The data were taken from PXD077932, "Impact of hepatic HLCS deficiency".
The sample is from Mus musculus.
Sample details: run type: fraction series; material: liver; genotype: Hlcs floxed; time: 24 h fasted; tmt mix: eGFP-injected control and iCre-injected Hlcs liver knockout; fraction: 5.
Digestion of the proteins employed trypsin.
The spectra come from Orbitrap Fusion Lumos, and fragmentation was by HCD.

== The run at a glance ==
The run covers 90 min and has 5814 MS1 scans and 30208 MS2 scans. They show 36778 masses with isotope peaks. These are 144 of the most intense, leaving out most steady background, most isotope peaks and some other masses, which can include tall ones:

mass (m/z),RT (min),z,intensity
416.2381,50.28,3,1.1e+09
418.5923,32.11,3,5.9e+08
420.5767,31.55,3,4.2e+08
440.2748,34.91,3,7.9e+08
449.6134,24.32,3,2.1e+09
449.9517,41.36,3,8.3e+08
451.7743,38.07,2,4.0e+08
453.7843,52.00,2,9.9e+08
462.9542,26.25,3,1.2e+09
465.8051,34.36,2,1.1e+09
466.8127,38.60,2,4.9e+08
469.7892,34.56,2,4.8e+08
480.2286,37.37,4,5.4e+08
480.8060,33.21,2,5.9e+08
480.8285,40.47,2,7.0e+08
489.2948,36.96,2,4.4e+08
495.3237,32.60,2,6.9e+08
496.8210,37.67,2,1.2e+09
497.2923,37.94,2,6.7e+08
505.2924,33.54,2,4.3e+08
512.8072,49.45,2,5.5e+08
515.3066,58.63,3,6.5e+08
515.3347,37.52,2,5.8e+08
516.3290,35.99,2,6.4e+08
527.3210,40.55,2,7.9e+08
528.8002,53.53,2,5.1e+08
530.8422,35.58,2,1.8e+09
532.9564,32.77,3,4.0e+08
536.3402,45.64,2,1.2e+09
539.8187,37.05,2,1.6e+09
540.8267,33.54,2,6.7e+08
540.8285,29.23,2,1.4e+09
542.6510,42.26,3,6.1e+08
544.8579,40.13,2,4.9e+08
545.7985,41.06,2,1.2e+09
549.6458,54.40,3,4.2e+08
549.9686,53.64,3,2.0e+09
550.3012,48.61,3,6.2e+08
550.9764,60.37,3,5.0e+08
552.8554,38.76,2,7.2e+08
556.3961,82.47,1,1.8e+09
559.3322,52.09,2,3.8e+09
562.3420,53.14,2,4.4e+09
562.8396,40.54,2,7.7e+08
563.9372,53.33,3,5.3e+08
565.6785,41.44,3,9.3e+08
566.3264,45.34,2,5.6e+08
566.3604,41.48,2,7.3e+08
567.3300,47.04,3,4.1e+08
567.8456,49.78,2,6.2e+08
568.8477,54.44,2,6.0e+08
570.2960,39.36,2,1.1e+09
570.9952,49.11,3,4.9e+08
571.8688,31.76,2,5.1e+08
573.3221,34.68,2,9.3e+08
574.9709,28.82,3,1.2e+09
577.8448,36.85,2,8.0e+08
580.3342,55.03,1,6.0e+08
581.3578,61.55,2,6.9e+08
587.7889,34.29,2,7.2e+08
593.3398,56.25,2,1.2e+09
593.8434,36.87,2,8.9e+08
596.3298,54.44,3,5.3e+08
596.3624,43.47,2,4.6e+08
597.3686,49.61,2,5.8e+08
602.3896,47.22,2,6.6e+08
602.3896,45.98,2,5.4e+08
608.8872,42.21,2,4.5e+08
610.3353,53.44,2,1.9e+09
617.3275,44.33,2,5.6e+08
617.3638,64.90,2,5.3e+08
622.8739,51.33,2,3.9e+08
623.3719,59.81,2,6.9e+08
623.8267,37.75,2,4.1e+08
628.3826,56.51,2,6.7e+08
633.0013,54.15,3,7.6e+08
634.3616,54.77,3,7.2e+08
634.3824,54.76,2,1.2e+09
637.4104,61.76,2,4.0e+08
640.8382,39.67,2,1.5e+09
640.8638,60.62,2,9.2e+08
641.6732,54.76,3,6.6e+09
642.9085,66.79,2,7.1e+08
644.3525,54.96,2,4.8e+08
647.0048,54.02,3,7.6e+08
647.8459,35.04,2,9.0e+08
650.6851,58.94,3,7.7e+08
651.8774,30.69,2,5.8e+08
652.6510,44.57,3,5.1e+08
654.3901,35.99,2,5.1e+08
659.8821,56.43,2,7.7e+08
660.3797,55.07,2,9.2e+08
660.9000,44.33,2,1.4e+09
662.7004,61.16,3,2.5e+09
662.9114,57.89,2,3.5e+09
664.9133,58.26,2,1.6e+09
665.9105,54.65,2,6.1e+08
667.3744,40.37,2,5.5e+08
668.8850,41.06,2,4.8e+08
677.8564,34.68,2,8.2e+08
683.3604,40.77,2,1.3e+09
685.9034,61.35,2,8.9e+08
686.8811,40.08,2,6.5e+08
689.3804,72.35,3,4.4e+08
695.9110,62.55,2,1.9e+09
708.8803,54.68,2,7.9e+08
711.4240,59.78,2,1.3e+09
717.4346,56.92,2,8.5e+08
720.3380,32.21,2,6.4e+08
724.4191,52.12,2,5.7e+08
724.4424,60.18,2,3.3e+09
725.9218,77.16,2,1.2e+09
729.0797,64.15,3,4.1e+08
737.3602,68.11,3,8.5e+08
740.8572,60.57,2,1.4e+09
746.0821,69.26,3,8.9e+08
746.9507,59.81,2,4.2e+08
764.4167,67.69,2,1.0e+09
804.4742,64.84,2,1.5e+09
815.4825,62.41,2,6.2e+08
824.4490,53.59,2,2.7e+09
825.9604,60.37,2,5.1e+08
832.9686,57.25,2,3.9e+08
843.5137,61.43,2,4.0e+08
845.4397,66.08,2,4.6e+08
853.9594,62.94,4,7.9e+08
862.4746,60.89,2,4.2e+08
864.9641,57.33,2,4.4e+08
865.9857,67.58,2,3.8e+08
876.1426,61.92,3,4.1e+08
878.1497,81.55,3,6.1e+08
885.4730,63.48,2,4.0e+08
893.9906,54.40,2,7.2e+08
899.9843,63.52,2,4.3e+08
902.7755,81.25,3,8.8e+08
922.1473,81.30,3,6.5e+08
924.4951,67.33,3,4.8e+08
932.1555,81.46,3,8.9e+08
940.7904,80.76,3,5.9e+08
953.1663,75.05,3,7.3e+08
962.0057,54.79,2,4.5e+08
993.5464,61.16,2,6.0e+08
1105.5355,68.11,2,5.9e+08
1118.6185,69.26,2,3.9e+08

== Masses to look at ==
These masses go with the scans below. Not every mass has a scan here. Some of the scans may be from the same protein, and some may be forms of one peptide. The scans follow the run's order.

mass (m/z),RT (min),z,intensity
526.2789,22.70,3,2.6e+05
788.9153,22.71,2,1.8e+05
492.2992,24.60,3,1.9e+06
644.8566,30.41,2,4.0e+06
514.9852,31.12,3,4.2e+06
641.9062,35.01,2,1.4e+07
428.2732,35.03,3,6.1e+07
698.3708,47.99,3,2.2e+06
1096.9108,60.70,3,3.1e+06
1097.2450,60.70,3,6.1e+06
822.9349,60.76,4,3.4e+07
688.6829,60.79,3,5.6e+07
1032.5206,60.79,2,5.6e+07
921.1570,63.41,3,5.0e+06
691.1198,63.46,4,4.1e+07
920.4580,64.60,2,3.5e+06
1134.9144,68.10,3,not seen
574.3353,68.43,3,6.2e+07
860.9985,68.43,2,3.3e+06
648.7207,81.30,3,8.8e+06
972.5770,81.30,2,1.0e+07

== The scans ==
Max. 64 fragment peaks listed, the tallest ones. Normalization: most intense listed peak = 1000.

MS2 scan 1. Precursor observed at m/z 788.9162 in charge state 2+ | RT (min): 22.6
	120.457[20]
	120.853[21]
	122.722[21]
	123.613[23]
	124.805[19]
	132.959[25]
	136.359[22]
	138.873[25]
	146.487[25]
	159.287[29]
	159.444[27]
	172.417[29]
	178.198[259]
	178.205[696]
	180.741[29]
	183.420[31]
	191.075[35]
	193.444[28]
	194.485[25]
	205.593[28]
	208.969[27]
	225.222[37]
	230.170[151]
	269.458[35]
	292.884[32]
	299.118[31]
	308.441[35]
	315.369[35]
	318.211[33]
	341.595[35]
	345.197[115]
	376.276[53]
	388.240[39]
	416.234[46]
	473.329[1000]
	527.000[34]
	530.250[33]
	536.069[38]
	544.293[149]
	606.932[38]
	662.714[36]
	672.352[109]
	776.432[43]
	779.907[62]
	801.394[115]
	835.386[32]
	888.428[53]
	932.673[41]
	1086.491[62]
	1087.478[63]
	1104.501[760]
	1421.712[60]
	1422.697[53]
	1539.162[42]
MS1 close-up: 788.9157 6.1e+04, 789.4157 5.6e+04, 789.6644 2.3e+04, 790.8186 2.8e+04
Peptide matches: {"[+229.1629]-DAQQESTDPK[+229.1629]": "99%"}
Matched peaks:
y2+	473.329
b8+	1104.501
tag ion	230.170
b3+	544.293
b5+	801.394
b1+	345.197
b4+	672.352
b8-NH3+	1087.478
precursor-H2O++	779.907
b8-H2O+	1086.491
b6+	888.428
y1+	376.276
b2+	416.234
y5+	776.432
a2+	388.240

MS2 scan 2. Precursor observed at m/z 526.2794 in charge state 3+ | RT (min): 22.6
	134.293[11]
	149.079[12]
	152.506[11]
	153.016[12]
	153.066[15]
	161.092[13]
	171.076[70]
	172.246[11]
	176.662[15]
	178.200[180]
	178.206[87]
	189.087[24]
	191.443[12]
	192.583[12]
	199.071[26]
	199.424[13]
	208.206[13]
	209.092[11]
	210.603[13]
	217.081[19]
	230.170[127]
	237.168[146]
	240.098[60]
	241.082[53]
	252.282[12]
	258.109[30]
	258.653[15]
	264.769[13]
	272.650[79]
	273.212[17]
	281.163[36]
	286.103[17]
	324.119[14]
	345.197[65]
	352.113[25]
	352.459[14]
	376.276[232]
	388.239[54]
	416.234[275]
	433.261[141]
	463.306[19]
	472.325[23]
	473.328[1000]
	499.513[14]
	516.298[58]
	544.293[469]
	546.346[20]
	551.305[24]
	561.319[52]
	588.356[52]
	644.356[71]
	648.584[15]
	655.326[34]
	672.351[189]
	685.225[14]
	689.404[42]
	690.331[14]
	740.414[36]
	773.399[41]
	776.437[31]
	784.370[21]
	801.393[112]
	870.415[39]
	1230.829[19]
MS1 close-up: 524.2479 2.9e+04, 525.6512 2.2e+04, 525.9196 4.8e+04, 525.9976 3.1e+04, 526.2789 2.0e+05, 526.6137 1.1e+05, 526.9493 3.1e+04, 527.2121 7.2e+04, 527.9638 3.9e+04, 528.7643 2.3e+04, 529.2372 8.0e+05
Same neutral mass as scan 1, at another charge and at about the same time. Recurring here: that scan's b1+, b2+, b3+, b4+, b5+, y1+, y2+ and y5+.
Peptide matches: {"[+229.1629]-DAQQESTDPK[+229.1629]": "99%"}
Matched peaks:
y2+	473.328
b3+	544.293
b2+	416.234
y1+	376.276
b4+	672.351
y2++	237.168
tag ion	230.170
b5+	801.393
a4+	644.356
ST-H2O internal	171.076
b1+	345.197
QE-H2O internal	240.098
a3+	516.298
a2+	388.239
y3+	588.356
y4+	689.404
a5+	773.399
b6-H2O+	870.415
b4-NH3+	655.326
y5+	776.437
QE internal	258.109
ES-H2O internal	199.071
ST internal	189.087
b5-NH3+	784.370
ES internal	217.081
ST-CO internal	161.092

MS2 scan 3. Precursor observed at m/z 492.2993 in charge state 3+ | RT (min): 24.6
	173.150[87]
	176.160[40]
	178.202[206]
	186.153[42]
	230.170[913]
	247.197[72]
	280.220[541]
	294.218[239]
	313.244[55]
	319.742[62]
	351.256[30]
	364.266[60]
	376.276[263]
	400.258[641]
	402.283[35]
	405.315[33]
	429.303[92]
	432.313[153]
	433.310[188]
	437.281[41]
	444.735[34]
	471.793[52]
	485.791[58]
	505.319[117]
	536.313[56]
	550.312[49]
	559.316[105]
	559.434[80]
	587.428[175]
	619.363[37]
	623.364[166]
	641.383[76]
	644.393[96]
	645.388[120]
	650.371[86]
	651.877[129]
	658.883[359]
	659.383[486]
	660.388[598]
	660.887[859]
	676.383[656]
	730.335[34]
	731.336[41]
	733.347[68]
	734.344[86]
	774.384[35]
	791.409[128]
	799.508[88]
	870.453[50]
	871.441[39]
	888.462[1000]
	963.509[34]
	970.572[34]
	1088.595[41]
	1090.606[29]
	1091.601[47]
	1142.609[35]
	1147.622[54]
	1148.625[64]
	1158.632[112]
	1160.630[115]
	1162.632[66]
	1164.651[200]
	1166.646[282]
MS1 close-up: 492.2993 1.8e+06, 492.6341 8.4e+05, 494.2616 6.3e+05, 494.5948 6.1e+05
Peptide matches: {"[+229.1629]-K[+229.1629]PDGNEK[+229.1629]": "99%"}
Matched peaks:
y6+	888.462
tag ion	230.170
y4+	676.383
b3++	400.258
y1+	376.276
b1++	294.218
b1+	587.428
y5+	791.409
y2+	505.319
b3+	799.508
a1+	559.434
b5++	485.791
y6-H2O+	870.453
b6++	550.312
y6-NH3+	871.441
y3+	619.363
y5-NH3+	774.384
b5+	970.572
y6++	444.735

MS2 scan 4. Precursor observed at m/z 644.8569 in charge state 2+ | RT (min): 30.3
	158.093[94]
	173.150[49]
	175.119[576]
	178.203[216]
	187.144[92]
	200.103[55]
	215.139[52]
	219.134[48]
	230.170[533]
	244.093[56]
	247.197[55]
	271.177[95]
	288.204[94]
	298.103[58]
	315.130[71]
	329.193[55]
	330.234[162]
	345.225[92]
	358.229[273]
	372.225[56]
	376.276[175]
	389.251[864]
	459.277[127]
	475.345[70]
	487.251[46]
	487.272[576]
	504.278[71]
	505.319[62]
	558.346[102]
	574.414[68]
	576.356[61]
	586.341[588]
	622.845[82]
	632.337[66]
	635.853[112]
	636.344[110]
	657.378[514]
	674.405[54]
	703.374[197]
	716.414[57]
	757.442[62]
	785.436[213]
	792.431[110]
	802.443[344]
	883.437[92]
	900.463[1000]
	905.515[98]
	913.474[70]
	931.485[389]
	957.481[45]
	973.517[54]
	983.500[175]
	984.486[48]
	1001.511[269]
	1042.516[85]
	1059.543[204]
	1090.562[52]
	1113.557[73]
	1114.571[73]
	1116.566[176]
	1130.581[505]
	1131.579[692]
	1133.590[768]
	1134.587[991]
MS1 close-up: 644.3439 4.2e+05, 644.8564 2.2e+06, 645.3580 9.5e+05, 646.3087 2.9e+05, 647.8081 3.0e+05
Peptide matches: {"[+229.1629]-QEVAQDTLR": "99%"}
Matched peaks:
b6+	900.463
y3+	389.251
b3+	586.341
b2+	487.272
y1+	175.119
tag ion	230.170
b4+	657.378
y8+	931.485
y7+	802.443
b1+	358.229
b7+	1001.511
b5+	785.436
y6+	703.374
b7-H2O+	983.500
a1+	330.234
a2+	459.277
precursor-H2O++	635.853
precursor-NH3++	636.344
a3+	558.346
y2-NH3+	271.177
y2+	288.204
y1-NH3+	158.093
b6-NH3+	883.437
TL-CO internal	187.144
AQD internal	315.130
y4+	504.278
y8-H2O+	913.474
y5+	632.337
a5+	757.442
y3-NH3+	372.225
QD internal	244.093
AQ internal	200.103
a7+	973.517
TL internal	215.139
b7-NH3+	984.486
y4-NH3+	487.251

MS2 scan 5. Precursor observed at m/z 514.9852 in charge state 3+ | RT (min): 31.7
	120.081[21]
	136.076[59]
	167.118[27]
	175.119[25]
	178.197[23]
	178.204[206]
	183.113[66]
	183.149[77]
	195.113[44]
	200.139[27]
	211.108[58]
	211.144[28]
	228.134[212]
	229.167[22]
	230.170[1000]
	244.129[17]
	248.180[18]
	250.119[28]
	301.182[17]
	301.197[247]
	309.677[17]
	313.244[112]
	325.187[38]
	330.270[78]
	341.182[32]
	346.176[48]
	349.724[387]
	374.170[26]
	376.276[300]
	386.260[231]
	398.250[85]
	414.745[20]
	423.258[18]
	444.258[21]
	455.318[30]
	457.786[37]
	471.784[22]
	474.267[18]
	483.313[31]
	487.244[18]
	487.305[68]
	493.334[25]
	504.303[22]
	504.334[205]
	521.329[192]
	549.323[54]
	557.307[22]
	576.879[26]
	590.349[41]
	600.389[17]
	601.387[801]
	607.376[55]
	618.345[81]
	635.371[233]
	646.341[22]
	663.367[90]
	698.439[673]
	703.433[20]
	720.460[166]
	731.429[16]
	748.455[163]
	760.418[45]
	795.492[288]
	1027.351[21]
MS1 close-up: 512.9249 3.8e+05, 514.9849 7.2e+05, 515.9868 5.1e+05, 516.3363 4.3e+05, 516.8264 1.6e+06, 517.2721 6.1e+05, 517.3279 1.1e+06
Peptide matches: {"LNYK[+229.1629]PPPQK[+229.1629]": "99%"}
Matched peaks:
tag ion	230.170
y3+	601.387
y4+	698.439
y4++	349.724
y1+	376.276
y5+	795.492
y3++	301.197
NYK[+229.1629] internal	635.371
b2+	228.134
y2+	504.334
YK[+229.1629] internal	521.329
a4+	720.460
b4+	748.455
y5++	398.250
y2-NH3+	487.305
imm Y	136.076
b2-NH3+	211.108
PP internal	195.113
K[+229.1629]P internal	455.318
PP-CO internal	167.118
a2+	200.139
b3-NH3+	374.170
y6++	576.879
YK[+229.1629]-CO internal	493.334
b6++	471.784
b5-NH3++	414.745
b5++	423.258
b4-NH3+	731.429

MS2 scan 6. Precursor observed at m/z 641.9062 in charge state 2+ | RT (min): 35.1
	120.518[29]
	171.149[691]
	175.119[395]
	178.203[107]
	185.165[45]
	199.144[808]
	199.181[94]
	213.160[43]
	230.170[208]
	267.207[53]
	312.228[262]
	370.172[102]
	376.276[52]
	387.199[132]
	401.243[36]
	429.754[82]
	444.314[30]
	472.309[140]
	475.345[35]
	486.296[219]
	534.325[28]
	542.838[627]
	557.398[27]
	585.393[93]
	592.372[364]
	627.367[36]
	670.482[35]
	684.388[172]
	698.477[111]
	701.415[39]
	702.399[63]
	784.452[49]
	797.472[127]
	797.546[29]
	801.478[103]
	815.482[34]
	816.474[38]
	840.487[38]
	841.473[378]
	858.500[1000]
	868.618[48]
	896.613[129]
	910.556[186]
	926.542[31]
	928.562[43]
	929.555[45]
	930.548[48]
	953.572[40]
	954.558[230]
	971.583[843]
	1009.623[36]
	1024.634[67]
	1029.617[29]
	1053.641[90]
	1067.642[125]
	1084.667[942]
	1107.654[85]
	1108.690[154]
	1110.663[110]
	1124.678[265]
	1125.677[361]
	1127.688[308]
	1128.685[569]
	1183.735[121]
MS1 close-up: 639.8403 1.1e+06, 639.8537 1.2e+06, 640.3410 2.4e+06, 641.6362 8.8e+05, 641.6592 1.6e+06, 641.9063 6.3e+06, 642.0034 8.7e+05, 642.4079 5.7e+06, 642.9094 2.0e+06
Peptide matches: {"VVLIGGK[+229.1629]PDR": "99%"}
Matched peaks:
y6+	858.500
y8+	1084.667
y7+	971.583
b2+	199.144
a2+	171.149
y8++	542.838
y1+	175.119
y6-NH3+	841.473
y9++	592.372
b3+	312.228
y7-NH3+	954.558
y7++	486.296
tag ion	230.170
b9+	1108.690
GGK[+229.1629] internal	472.309
y3+	387.199
b7+	896.613
y8-NH3+	1067.642
y9+	1183.735
y5+	801.478
y3-NH3+	370.172
IGGK[+229.1629] internal	585.393
y6++	429.754
y5-NH3+	784.452
a7+	868.618
VL-CO internal	185.165
VL internal	213.160
y7-H2O+	953.572
y6-H2O+	840.487
GK[+229.1629]PD internal	627.367
y5++	401.243
y8-NH3++	534.325

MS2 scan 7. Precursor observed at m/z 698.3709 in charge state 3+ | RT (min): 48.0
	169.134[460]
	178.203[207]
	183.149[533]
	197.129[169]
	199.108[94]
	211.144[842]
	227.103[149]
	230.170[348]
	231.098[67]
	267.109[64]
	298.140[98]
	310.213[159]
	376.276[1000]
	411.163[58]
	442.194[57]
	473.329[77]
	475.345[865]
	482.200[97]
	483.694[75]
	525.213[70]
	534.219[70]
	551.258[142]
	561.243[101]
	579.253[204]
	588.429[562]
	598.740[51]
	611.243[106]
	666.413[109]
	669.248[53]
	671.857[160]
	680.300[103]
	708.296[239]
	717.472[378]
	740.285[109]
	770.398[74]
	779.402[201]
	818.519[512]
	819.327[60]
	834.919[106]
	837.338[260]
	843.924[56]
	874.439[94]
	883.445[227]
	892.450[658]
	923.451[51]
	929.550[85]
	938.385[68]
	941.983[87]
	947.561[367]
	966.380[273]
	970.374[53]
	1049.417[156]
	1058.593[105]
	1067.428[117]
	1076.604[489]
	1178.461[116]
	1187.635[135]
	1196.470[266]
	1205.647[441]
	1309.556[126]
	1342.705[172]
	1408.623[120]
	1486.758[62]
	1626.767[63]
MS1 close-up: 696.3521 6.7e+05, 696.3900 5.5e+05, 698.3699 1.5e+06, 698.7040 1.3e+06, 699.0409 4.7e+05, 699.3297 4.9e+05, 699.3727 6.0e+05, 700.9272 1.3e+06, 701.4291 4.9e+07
Peptide matches: {"LPVPEAGSHEEETELVK[+229.1629]": "99%"}
Matched peaks:
y1+	376.276
y2+	475.345
b2+	211.144
y14++	892.450
y3+	588.429
a2+	183.149
y5+	818.519
y7+	1076.604
PV-CO internal	169.134
y8+	1205.647
y4+	717.472
y6+	947.561
tag ion	230.170
y14-H2O++	883.445
PEAGSH internal	579.253
y12++	779.402
y9+	1342.705
PV internal	197.129
y9++	671.857
b3+	310.213
PE internal	227.103
y8-H2O+	1187.635
y13-H2O++	834.919
y7-H2O+	1058.593
PEA internal	298.140
PE-CO internal	199.108
y15++	941.983
y6-H2O+	929.550
y12-H2O++	770.398
ET internal	231.098
HE internal	267.109
y11+	1486.758
GSHE internal	411.163
PEAGS internal	442.194
y13++	843.924

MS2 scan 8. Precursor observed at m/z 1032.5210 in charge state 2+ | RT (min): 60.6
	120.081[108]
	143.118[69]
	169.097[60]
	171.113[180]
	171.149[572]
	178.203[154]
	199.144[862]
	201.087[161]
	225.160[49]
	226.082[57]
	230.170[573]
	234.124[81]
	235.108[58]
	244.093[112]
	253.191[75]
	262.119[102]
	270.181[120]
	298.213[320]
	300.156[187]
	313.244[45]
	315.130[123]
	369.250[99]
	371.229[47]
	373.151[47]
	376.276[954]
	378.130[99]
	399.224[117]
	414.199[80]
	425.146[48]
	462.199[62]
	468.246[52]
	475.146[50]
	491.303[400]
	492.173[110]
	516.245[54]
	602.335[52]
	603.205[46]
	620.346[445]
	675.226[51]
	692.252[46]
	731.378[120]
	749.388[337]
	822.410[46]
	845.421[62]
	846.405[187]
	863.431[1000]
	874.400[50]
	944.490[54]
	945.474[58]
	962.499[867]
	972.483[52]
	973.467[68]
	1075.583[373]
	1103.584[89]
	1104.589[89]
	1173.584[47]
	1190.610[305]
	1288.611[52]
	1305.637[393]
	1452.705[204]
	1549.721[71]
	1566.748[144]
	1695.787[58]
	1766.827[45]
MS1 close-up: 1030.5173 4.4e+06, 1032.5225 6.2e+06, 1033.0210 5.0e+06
Peptide matches: {"VVVAENFDDIVNEEDK[+229.1629]": "99%"}
Matched peaks:
y5+	863.431
y1+	376.276
y6+	962.499
b2+	199.144
tag ion	230.170
a2+	171.149
y3+	620.346
y2+	491.303
y9+	1305.637
y7+	1075.583
y4+	749.388
b3+	298.213
y8+	1190.610
y10+	1452.705
y5-NH3+	846.405
VAE internal	300.156
VA internal	171.113
AE internal	201.087
y11+	1566.748
AEN internal	315.130
y4-H2O+	731.378
VVA internal	270.181
VVAE internal	399.224
EN internal	244.093
NFDD internal	492.173
imm F	120.081
NF internal	262.119
b4+	369.250
FDD internal	378.130
NF-CO internal	234.124
VAEN internal	414.199
y11-NH3+	1549.721
VA-CO internal	143.118
y5-H2O+	845.421
AENF internal	462.199
y12+	1695.787
y6-NH3+	945.474
EN-H2O internal	226.082
y6-H2O+	944.490
y9-NH3+	1288.611
y3-H2O+	602.335
y8-NH3+	1173.584
y13+	1766.827

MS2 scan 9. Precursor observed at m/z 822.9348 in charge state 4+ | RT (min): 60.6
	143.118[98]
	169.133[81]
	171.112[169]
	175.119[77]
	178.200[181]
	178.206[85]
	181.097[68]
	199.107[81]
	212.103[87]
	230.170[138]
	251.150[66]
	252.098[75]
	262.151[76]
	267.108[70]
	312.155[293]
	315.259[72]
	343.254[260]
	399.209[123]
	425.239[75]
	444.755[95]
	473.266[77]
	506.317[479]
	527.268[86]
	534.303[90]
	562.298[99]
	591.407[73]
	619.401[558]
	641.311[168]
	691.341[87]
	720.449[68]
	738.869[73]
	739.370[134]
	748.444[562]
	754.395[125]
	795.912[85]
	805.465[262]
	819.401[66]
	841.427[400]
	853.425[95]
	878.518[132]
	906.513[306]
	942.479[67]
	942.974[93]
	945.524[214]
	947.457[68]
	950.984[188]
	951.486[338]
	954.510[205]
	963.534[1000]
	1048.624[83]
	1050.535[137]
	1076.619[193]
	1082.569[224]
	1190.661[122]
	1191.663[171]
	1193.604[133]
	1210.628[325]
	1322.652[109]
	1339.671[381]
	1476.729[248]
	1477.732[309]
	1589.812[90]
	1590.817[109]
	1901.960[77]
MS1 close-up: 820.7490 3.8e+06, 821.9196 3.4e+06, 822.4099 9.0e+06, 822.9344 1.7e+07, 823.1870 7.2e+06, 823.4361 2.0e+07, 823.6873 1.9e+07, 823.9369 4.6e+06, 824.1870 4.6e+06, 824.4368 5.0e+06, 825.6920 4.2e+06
Peptide matches: {"[+229.1629]-LYLEGTGINPTPVDLHEQQLSLNQHSR": "99%"}
Matched peaks:
b7+	963.534
b4+	748.444
b3+	619.401
b2+	506.317
y7+	841.427
y11+	1339.671
y16++ 13C	951.486
y10+	1210.628
y12+ 13C	1477.732
b6+	906.513
y5-H2O++	312.155
b5+	805.465
b1+	343.254
y12+	1476.729
y9+	1082.569
b7-H2O+	945.524
y8+	954.510
b8+	1076.619
y16++	950.984
b9+ 13C	1191.663
GI internal	171.112
y5+	641.311
tag ion	230.170
y10-NH3+	1193.604
a6+	878.518
y6+	754.395
y3+	399.209
b9+	1190.661
y11-NH3+	1322.652
y13+ 13C	1590.817
PVDLH internal	562.298
GI-CO internal	143.118
y16-NH3++ 13C	942.974
y13+	1589.812
NP internal	212.103
PVDLHE internal	691.341
y4+	527.268
a8+	1048.624
PT internal	199.107
y1+	175.119
y2+	262.151
PVDL internal	425.239
a3+	591.407
y12++	738.869
a1+	315.259
HE internal	267.108
PT-H2O internal	181.097
a4+	720.449
y16-NH3++	942.479
LH internal	251.150

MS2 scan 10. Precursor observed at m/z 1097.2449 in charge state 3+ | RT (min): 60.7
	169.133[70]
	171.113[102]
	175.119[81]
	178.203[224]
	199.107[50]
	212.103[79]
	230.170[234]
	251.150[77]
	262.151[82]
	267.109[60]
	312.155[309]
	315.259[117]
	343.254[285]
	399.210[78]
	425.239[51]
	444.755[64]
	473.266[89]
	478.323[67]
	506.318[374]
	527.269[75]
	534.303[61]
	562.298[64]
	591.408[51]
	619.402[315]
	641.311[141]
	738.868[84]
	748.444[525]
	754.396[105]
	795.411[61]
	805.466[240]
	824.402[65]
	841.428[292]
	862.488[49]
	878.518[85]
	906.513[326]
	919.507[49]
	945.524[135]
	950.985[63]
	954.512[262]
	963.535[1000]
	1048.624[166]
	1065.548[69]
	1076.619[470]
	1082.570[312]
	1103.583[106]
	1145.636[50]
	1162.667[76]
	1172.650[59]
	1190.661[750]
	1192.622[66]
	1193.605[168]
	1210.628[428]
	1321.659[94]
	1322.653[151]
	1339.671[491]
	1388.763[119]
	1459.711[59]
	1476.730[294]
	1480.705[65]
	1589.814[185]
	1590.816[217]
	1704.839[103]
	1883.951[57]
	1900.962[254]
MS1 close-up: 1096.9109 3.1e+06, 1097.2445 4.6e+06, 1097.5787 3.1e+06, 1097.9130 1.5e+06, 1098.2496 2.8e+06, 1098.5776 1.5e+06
Peptide matches: {"[+229.1629]-LYLEGTGINPTPVDLHEQQLSLNQHSR with an M+1 precursor": "99%"}
Matched peaks:
b7+	963.535
b9+	1190.661
b4+	748.444
y11+	1339.671
b8+	1076.619
y10+	1210.628
b2+	506.318
b6+	906.513
b3+	619.402
y9+	1082.570
y5-H2O++	312.155
y12+	1476.730
y7+	841.428
b1+	343.254
y8+	954.512
y16+	1900.962
b5+	805.466
tag ion	230.170
y13+ 13C	1590.816
y13+	1589.814
y10-NH3+	1193.605
a8+	1048.624
y11-NH3+	1322.653
y5+	641.311
b7-H2O+	945.524
b11+	1388.763
a1+	315.259
y6+	754.396
y14+	1704.839
GI internal	171.113
y11-H2O+	1321.659
a6+	878.518
y12++	738.868
y2+	262.151
y1+	175.119
NP internal	212.103
y3+	399.210
LH internal	251.150
a9+	1162.667
y4+	527.269
y9-NH3+	1065.548
a2+	478.323
y10-H2O+	1192.622
y7-NH3+	824.402
PVDLH internal	562.298
y16++	950.985
y13++	795.411
HE internal	267.109
b9-H2O+	1172.650
y12-NH3+	1459.711
y16-NH3+	1883.951
a3+	591.408
PVDL internal	425.239
PT internal	199.107

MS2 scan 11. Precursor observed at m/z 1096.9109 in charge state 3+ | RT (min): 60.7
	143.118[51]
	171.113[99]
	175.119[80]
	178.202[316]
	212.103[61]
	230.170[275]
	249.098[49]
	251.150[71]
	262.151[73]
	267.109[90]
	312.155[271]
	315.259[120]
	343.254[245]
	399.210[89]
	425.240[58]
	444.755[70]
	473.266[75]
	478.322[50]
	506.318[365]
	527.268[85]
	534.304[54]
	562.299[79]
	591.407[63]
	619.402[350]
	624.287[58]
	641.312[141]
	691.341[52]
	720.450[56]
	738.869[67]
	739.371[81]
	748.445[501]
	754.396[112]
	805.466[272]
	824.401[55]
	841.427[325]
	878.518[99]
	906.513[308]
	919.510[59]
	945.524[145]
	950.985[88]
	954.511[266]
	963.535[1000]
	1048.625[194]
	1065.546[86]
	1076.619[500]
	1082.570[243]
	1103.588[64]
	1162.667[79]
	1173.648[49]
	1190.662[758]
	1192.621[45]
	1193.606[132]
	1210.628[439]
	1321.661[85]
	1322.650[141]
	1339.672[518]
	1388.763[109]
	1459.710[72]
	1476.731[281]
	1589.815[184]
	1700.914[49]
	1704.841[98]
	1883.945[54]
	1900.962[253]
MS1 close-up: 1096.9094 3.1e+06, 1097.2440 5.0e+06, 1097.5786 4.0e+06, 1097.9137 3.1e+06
Same neutral mass as scan 9, at another charge and at about the same time. Shared peaks include scan 9's y8+, y9+, y10+, y11+, y12+, y12++, y13+ and y16++.
Peptide matches: {"[+229.1629]-LYLEGTGINPTPVDLHEQQLSLNQHSR": "99%"}
Matched peaks:
b7+	963.535
b9+	1190.662
y11+	1339.672
b4+	748.445
b8+	1076.619
y10+	1210.628
b2+	506.318
b3+	619.402
y7+	841.427
b6+	906.513
y12+	1476.731
tag ion	230.170
b5+	805.466
y5-H2O++	312.155
y8+	954.511
y16+	1900.962
b1+	343.254
y9+	1082.570
a8+	1048.625
y13+	1589.815
b7-H2O+	945.524
y5+	641.312
y11-NH3+	1322.650
y10-NH3+	1193.606
a1+	315.259
y6+	754.396
b11+	1388.763
GI internal	171.113
a6+	878.518
y14+	1704.841
HE internal	267.109
y3+	399.210
y16++	950.985
y9-NH3+	1065.546
y4+	527.268
y11-H2O+	1321.661
y12++ 13C	739.371
y1+	175.119
a9+	1162.667
PVDLH internal	562.299
y2+	262.151
y12-NH3+	1459.710
LH internal	251.150
y12++	738.869
a3+	591.407
NP internal	212.103
y5-NH3+	624.287
PVDL internal	425.240
a4+	720.450
y7-NH3+	824.401
y16-NH3+	1883.945
PVDLHE internal	691.341
GI-CO internal	143.118
a2+	478.322
HE-H2O internal	249.098
y10-H2O+	1192.621

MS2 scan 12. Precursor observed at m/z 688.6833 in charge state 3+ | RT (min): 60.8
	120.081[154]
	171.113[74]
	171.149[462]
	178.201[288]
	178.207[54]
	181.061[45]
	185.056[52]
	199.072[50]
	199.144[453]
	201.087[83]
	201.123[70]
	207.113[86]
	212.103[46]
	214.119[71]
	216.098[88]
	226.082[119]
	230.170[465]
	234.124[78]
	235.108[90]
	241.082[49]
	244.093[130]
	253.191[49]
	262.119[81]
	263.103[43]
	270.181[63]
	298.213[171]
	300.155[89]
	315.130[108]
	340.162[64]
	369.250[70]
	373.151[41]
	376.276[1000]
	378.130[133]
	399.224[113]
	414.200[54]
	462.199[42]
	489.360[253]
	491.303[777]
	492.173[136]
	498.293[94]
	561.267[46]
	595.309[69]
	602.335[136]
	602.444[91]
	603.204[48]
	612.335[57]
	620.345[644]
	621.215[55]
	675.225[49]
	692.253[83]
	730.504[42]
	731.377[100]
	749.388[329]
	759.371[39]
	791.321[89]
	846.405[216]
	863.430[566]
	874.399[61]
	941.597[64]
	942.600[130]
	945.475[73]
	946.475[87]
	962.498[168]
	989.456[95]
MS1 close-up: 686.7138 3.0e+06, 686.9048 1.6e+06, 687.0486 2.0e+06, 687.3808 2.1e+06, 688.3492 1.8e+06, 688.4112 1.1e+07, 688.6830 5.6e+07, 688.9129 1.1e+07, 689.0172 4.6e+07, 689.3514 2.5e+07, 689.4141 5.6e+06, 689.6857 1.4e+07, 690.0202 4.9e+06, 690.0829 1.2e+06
The same neutral mass as scan 8, at another charge and at about the same time. Recurring here: scan 8's b3+, b4+, y1+, y2+, y3+, y4+, y5+ and y6+.
Peptide matches: {"VVVAENFDDIVNEEDK[+229.1629]": "99%"}
Matched peaks:
y1+	376.276
y2+	491.303
y3+	620.345
y5+	863.430
tag ion	230.170
a2+	171.149
b2+	199.144
y4+	749.388
y5-NH3+	846.405
b3+	298.213
y6+	962.498
imm F	120.081
y3-H2O+	602.335
NFDD internal	492.173
FDD internal	378.130
EN internal	244.093
EN-H2O internal	226.082
VVAE internal	399.224
AEN internal	315.130
y4-H2O+	731.377
b9+	989.456
b5+	498.293
FD-CO internal	235.108
VAE internal	300.155
EN-CO internal	216.098
y6-NH3+ 13C	946.475
AE internal	201.087
NF internal	262.119
NF-CO internal	234.124
VA internal	171.113
y6-NH3+	945.475
VN internal	214.119
b4+	369.250
b6-NH3+	595.309
VVA internal	270.181
b6+	612.335
VAEN internal	414.200
FD internal	263.103
AENF internal	462.199

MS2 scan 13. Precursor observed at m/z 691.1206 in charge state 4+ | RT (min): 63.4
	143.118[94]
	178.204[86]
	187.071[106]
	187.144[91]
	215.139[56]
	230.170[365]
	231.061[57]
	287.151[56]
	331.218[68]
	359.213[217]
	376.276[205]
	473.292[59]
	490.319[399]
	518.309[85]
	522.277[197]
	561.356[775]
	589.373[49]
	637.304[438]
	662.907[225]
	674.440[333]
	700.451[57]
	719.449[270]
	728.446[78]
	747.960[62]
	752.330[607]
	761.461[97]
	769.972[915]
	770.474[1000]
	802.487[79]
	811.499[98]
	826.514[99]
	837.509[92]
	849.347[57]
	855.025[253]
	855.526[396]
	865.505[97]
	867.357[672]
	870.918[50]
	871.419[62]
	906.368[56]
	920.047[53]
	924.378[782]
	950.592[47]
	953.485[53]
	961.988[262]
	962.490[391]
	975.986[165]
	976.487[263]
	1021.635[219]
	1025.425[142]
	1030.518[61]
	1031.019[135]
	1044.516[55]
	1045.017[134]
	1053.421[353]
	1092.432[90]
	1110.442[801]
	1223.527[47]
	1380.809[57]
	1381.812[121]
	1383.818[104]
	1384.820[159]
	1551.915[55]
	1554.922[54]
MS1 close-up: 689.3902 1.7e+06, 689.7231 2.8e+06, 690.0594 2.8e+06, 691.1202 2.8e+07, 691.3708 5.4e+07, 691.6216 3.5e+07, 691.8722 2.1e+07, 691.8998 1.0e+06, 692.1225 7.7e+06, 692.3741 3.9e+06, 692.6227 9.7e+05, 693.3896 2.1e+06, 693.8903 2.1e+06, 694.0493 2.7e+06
Peptide matches: {"[+229.1629]-EYDDN[+0.9840]GEGITIFRPLHLANK[+229.1629]": "99%"}
Matched peaks:
y11++ 13C	770.474
y11++	769.972
b8+	1110.442
b6+	924.378
y3+	561.356
b5+	867.357
b4+	752.330
b3+	637.304
y2+	490.319
y13++ 13C	855.526
tag ion	230.170
b7+	1053.421
y4+	674.440
y10++	719.449
b15++ 13C	976.487
y13++	855.025
y9++	662.907
y7+	1021.635
b1+	359.213
y1+	376.276
b2+	522.277
b15++	975.986
a7+	1025.425
b16++ 13C	1045.017
GE internal	187.071
y12++	826.514
y5+	811.499
y11-NH3++	761.461
IT-CO internal	187.144
b8-H2O+	1092.432
TIFR internal	518.309
a1+	331.218
b13++ 13C	871.419
y2-NH3+	473.292
b5-H2O+	849.347
DD internal	231.061
IT internal	215.139
b6-H2O+	906.368
b16++	1044.516
b13++	870.918
y8++	589.373
b9+	1223.527

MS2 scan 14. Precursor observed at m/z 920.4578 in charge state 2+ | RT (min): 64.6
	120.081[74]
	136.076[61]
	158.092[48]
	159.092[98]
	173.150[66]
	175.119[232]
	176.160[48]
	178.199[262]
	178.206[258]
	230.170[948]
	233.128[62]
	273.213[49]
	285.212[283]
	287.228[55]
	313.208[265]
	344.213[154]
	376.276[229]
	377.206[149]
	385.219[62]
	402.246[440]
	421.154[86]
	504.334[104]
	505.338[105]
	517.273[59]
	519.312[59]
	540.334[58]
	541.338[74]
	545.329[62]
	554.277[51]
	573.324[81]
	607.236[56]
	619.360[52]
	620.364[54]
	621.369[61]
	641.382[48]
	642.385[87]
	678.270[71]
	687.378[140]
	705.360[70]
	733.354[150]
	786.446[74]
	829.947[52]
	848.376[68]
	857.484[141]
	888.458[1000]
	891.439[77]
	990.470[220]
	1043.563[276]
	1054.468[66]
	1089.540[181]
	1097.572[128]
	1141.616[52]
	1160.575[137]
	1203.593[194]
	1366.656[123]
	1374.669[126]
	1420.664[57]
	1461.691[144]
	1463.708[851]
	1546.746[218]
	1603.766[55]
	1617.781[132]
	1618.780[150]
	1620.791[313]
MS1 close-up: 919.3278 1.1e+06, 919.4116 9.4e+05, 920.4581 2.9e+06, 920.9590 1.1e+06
Peptide matches: {"[+229.1629]-M[+15.9949]PYC[+57.0215]WAVAVDNLR": "99%"}
Matched peaks:
precursor-CH4SO++	888.458
tag ion	230.170
y12+	1463.708
y3+	402.246
y9+	1043.563
y1+	175.119
b6-CH4SO+	990.470
y10+	1203.593
b7-CH4SO+	1089.540
b4-CH4SO+	733.354
b1+	377.206
y8+	857.484
y6+	687.378
b8-CH4SO+	1160.575
b10-CH4SO+	1374.669
y11+	1366.656
imm W	159.092
PYC[+57.0215] internal	421.154
b3-CH4SO+	573.324
y7+	786.446
PYC[+57.0215]WA internal	678.270
b6+	1054.468
y3-NH3+	385.219
imm Y	136.076
y4+	517.273
b10-H2O+	1420.664
PYC[+57.0215]W internal	607.236
y1-NH3+	158.092

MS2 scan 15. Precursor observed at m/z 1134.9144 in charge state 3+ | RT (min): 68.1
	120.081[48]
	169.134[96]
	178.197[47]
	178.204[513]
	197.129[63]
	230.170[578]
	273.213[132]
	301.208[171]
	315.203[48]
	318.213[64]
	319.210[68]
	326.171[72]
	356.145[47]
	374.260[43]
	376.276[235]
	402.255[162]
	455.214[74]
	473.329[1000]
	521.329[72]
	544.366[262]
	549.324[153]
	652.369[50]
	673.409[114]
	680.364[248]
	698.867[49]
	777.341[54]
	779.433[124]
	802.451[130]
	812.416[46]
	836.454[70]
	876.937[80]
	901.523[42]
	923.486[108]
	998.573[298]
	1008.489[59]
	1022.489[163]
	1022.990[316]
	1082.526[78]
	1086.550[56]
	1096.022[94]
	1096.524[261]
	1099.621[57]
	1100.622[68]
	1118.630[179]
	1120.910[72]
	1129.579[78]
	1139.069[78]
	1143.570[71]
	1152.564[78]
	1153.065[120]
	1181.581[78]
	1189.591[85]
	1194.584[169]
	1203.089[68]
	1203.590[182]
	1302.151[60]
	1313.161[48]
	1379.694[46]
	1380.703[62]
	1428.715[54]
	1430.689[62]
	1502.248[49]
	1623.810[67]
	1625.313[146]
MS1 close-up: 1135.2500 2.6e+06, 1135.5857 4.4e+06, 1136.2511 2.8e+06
Peptide matches: {"[+229.1629]-ATFMVGSYGPRPEEYEFLTPVEEAPK[+229.1629]": "99%"}
Matched peaks:
y2+	473.329
tag ion	230.170
b16++ 13C	1022.990
y7+	998.573
y3+	544.366
b4+	680.364
y1+	376.276
b19++ 13C	1203.590
b1+	301.208
b19-NH3++	1194.584
b16++	1022.489
b2+	402.255
b3+	549.324
a1+	273.213
y5+	802.451
b5+	779.433
b18++ 13C	1153.065
y4+	673.409
b7+	923.486
PV-CO internal	169.134
b17++	1096.022
b18++	1152.564
PVEE internal	455.214
a3+	521.329
PVE internal	326.171
b9+	1143.570
b6+	836.454
b19++	1203.089
y8+ 13C	1100.622
PV internal	197.129
b11-NH3+ 13C	1380.703
y8+	1099.621
b8+	1086.550
a4+	652.369
b11++	698.867
imm F	120.081
PEE internal	356.145
b11-NH3+	1379.694
a2+	374.260
y6+	901.523

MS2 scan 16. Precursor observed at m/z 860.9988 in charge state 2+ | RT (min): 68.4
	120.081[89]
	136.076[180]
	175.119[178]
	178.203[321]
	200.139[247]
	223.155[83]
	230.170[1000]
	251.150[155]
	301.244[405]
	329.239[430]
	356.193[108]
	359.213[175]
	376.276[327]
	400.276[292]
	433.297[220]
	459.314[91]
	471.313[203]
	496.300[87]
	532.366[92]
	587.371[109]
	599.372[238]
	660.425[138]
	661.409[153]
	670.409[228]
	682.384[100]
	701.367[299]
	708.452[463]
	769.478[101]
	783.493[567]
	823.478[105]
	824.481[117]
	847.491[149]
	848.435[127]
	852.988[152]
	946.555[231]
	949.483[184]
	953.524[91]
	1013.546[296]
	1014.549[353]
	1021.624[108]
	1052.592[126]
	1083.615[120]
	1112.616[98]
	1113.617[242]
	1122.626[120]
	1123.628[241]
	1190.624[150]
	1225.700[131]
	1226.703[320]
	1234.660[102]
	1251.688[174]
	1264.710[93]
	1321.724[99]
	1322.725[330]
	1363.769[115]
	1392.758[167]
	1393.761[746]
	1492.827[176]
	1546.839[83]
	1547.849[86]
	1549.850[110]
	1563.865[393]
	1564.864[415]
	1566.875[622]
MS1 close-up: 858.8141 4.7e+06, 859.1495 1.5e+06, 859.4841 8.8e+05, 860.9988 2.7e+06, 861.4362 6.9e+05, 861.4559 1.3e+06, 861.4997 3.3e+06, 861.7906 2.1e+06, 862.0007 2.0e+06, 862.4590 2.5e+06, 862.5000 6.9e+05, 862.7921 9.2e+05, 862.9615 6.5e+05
Peptide matches: {"[+229.1629]-VAAQAVEDVLHIAR": "99%"}
Matched peaks:
tag ion	230.170
y6+	708.452
b1+	329.239
a1+	301.244
b8+ 13C	1014.549
b8+	1013.546
b2+	400.276
b4+	599.372
b5+	670.409
b3+	471.313
y1+	175.119
y13+	1392.758
b10+	1225.700
y10+	1122.626
y7+	823.478
b6+	769.478
y12+	1321.724
b9+	1112.616
y4+	496.300

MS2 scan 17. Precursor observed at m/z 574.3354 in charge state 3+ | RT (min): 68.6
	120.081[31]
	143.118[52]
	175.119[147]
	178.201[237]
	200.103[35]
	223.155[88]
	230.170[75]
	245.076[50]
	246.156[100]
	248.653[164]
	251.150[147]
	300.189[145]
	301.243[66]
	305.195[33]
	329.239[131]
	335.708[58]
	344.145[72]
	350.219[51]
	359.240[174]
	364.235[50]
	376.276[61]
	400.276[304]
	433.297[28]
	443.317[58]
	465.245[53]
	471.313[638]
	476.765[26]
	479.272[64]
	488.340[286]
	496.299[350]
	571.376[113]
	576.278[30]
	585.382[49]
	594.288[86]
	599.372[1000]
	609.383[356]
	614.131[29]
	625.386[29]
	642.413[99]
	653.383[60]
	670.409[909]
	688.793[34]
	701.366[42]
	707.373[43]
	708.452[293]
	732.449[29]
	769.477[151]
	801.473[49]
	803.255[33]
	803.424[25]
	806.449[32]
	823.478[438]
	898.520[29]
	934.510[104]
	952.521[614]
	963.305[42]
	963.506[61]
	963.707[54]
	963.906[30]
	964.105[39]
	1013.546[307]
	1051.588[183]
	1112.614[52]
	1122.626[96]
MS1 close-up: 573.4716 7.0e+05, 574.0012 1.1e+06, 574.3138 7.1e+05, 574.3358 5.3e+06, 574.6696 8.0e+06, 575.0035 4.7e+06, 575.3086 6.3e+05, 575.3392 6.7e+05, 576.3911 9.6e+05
Same neutral mass as scan 16, at another charge and at about the same time. The peaks in common include that scan's b6+, b8+, b9+, y1+, y4+, y6+, y7+ and y10+.
Peptide matches: {"[+229.1629]-VAAQAVEDVLHIAR": "99%"}
Matched peaks:
b4+	599.372
b5+	670.409
b3+	471.313
y8+	952.521
y7+	823.478
y5+	609.383
y4+	496.299
b8+	1013.546
b2+	400.276
y6+	708.452
y9+	1051.588
y3+	359.240
y4++	248.653
b6+	769.477
y1+	175.119
LH internal	251.150
b1+	329.239
a4+	571.376
y8-H2O+	934.510
y2+	246.156
a5+	642.413
y10+	1122.626
LH-CO internal	223.155
tag ion	230.170
VED internal	344.145
a1+	301.243
y4-NH3+	479.272
b5-NH3+	653.383
a3+	443.317
DVLH internal	465.245
b9+	1112.614
VLH internal	350.219
ED internal	245.076
LHI internal	364.235
AQ internal	200.103
y5++	305.195
y7-NH3+	806.449
b7+	898.520
y8++	476.765

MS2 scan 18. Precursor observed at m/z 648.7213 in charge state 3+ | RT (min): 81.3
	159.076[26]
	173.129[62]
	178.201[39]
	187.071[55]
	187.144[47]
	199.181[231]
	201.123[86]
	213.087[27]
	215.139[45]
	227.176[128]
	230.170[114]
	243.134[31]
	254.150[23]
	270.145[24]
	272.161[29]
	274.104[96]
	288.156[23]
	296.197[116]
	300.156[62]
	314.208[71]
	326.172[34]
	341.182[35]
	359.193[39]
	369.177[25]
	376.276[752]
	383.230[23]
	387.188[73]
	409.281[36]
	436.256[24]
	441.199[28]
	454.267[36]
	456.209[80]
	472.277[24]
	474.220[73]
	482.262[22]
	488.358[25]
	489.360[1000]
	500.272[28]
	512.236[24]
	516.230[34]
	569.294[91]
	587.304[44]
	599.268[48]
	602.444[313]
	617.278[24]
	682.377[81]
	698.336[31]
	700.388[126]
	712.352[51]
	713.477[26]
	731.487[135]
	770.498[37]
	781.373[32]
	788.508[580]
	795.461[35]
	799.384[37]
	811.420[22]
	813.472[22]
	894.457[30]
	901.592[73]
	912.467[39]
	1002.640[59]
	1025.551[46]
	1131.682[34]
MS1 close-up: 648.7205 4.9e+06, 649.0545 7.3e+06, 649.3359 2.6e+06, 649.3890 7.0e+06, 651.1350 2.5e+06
Peptide matches: {"ILSISADIETIGEILK[+229.1629]": "99%"}
Matched peaks:
y2+	489.360
y1+	376.276
y5+	788.508
y3+	602.444
a2+	199.181
y4+	731.487
b2+	227.176
b7+	700.388
b3-H2O+	296.197
tag ion	230.170
SAD internal	274.104
LS internal	201.123
b7-H2O+	682.377
y6+	901.592
ISAD internal	387.188
b3+	314.208
LS-CO internal	173.129
ADI internal	300.156
y7+	1002.640
AD internal	187.071
TI-CO internal	187.144
b10-H2O+	1025.551
TI internal	215.139
SISA internal	359.193
y5-H2O+	770.498
b4-H2O+	409.281
b8-H2O+	795.461
y8+	1131.682
IE internal	243.134
ISA internal	272.161
SA internal	159.076
y4-H2O+	713.477
SIS-H2O internal	270.145
ISA-H2O internal	254.150
SIS internal	288.156
b8+	813.472

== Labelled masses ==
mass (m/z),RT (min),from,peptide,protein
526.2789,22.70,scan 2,[+229.1629]-DAQQESTDPK[+229.1629],Bod1l
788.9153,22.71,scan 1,[+229.1629]-DAQQESTDPK[+229.1629],Bod1l
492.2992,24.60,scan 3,[+229.1629]-K[+229.1629]PDGNEK[+229.1629],Bod1l
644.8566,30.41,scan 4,[+229.1629]-QEVAQDTLR,Tor1aip2
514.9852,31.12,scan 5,LNYK[+229.1629]PPPQK[+229.1629],Arhgdib
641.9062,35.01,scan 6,VVLIGGK[+229.1629]PDR,Hnrnpk
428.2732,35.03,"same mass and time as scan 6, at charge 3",VVLIGGK[+229.1629]PDR,Hnrnpk
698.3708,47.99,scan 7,LPVPEAGSHEEETELVK[+229.1629],Tor1aip2
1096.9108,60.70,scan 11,[+229.1629]-LYLEGTGINPTPVDLHEQQLSLNQHSR,Nadk2
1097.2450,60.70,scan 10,[+229.1629]-LYLEGTGINPTPVDLHEQQLSLNQHSR with an M+1 precursor,Nadk2
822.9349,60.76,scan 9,[+229.1629]-LYLEGTGINPTPVDLHEQQLSLNQHSR,Nadk2
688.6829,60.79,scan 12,VVVAENFDDIVNEEDK[+229.1629],Pdia3
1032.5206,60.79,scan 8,VVVAENFDDIVNEEDK[+229.1629],Pdia3
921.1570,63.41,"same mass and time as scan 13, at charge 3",[+229.1629]-EYDDN[+0.9840]GEGITIFRPLHLANK[+229.1629],Pdia3
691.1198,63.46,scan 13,[+229.1629]-EYDDN[+0.9840]GEGITIFRPLHLANK[+229.1629],Pdia3
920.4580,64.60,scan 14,[+229.1629]-M[+15.9949]PYC[+57.0215]WAVAVDNLR,Nadk2
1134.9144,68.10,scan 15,[+229.1629]-ATFMVGSYGPRPEEYEFLTPVEEAPK[+229.1629],Arhgdib
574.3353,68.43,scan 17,[+229.1629]-VAAQAVEDVLHIAR,Nadk2
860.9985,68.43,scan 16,[+229.1629]-VAAQAVEDVLHIAR,Nadk2
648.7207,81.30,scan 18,ILSISADIETIGEILK[+229.1629],Hnrnpk
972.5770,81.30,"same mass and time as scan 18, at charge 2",ILSISADIETIGEILK[+229.1629],Hnrnpk

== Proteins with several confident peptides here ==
- Scans 1, 2 and 3: 2 peptides of Biorientation of chromosomes in cell division protein 1-like 1 (Bod1l, E9Q6J5). These scans cover residues 304-313 and 323-329 of its 3032 residues.
- Scans 4 and 7: 2 peptides of Torsin-1A-interacting protein 2 (Tor1aip2, Q8BYU6). These scans cover residues 213-229 and 232-240 of its 502 residues.
- Scans 5 and 15: 2 peptides of Rho GDP-dissociation inhibitor 2 (Arhgdib, Q61599). These scans cover residues 21-29 and 138-163 of its 200 residues.
- Scans 6 and 18: 2 peptides of Heterogeneous nuclear ribonucleoprotein K (Hnrnpk, P61979). These scans cover residues 87-102 and 192-201 of its 463 residues.
- Scans 8, 12 and 13: 2 peptides of Protein disulfide-isomerase A3 (Pdia3, P27773). These scans cover residues 195-214 and 380-395 of its 505 residues.
- Scans 9, 10, 11, 14, 16 and 17: 3 peptides of NAD kinase 2, mitochondrial (Nadk2, Q8C5H8). These scans cover residues 212-238, 276-288 and 336-349 of its 452 residues.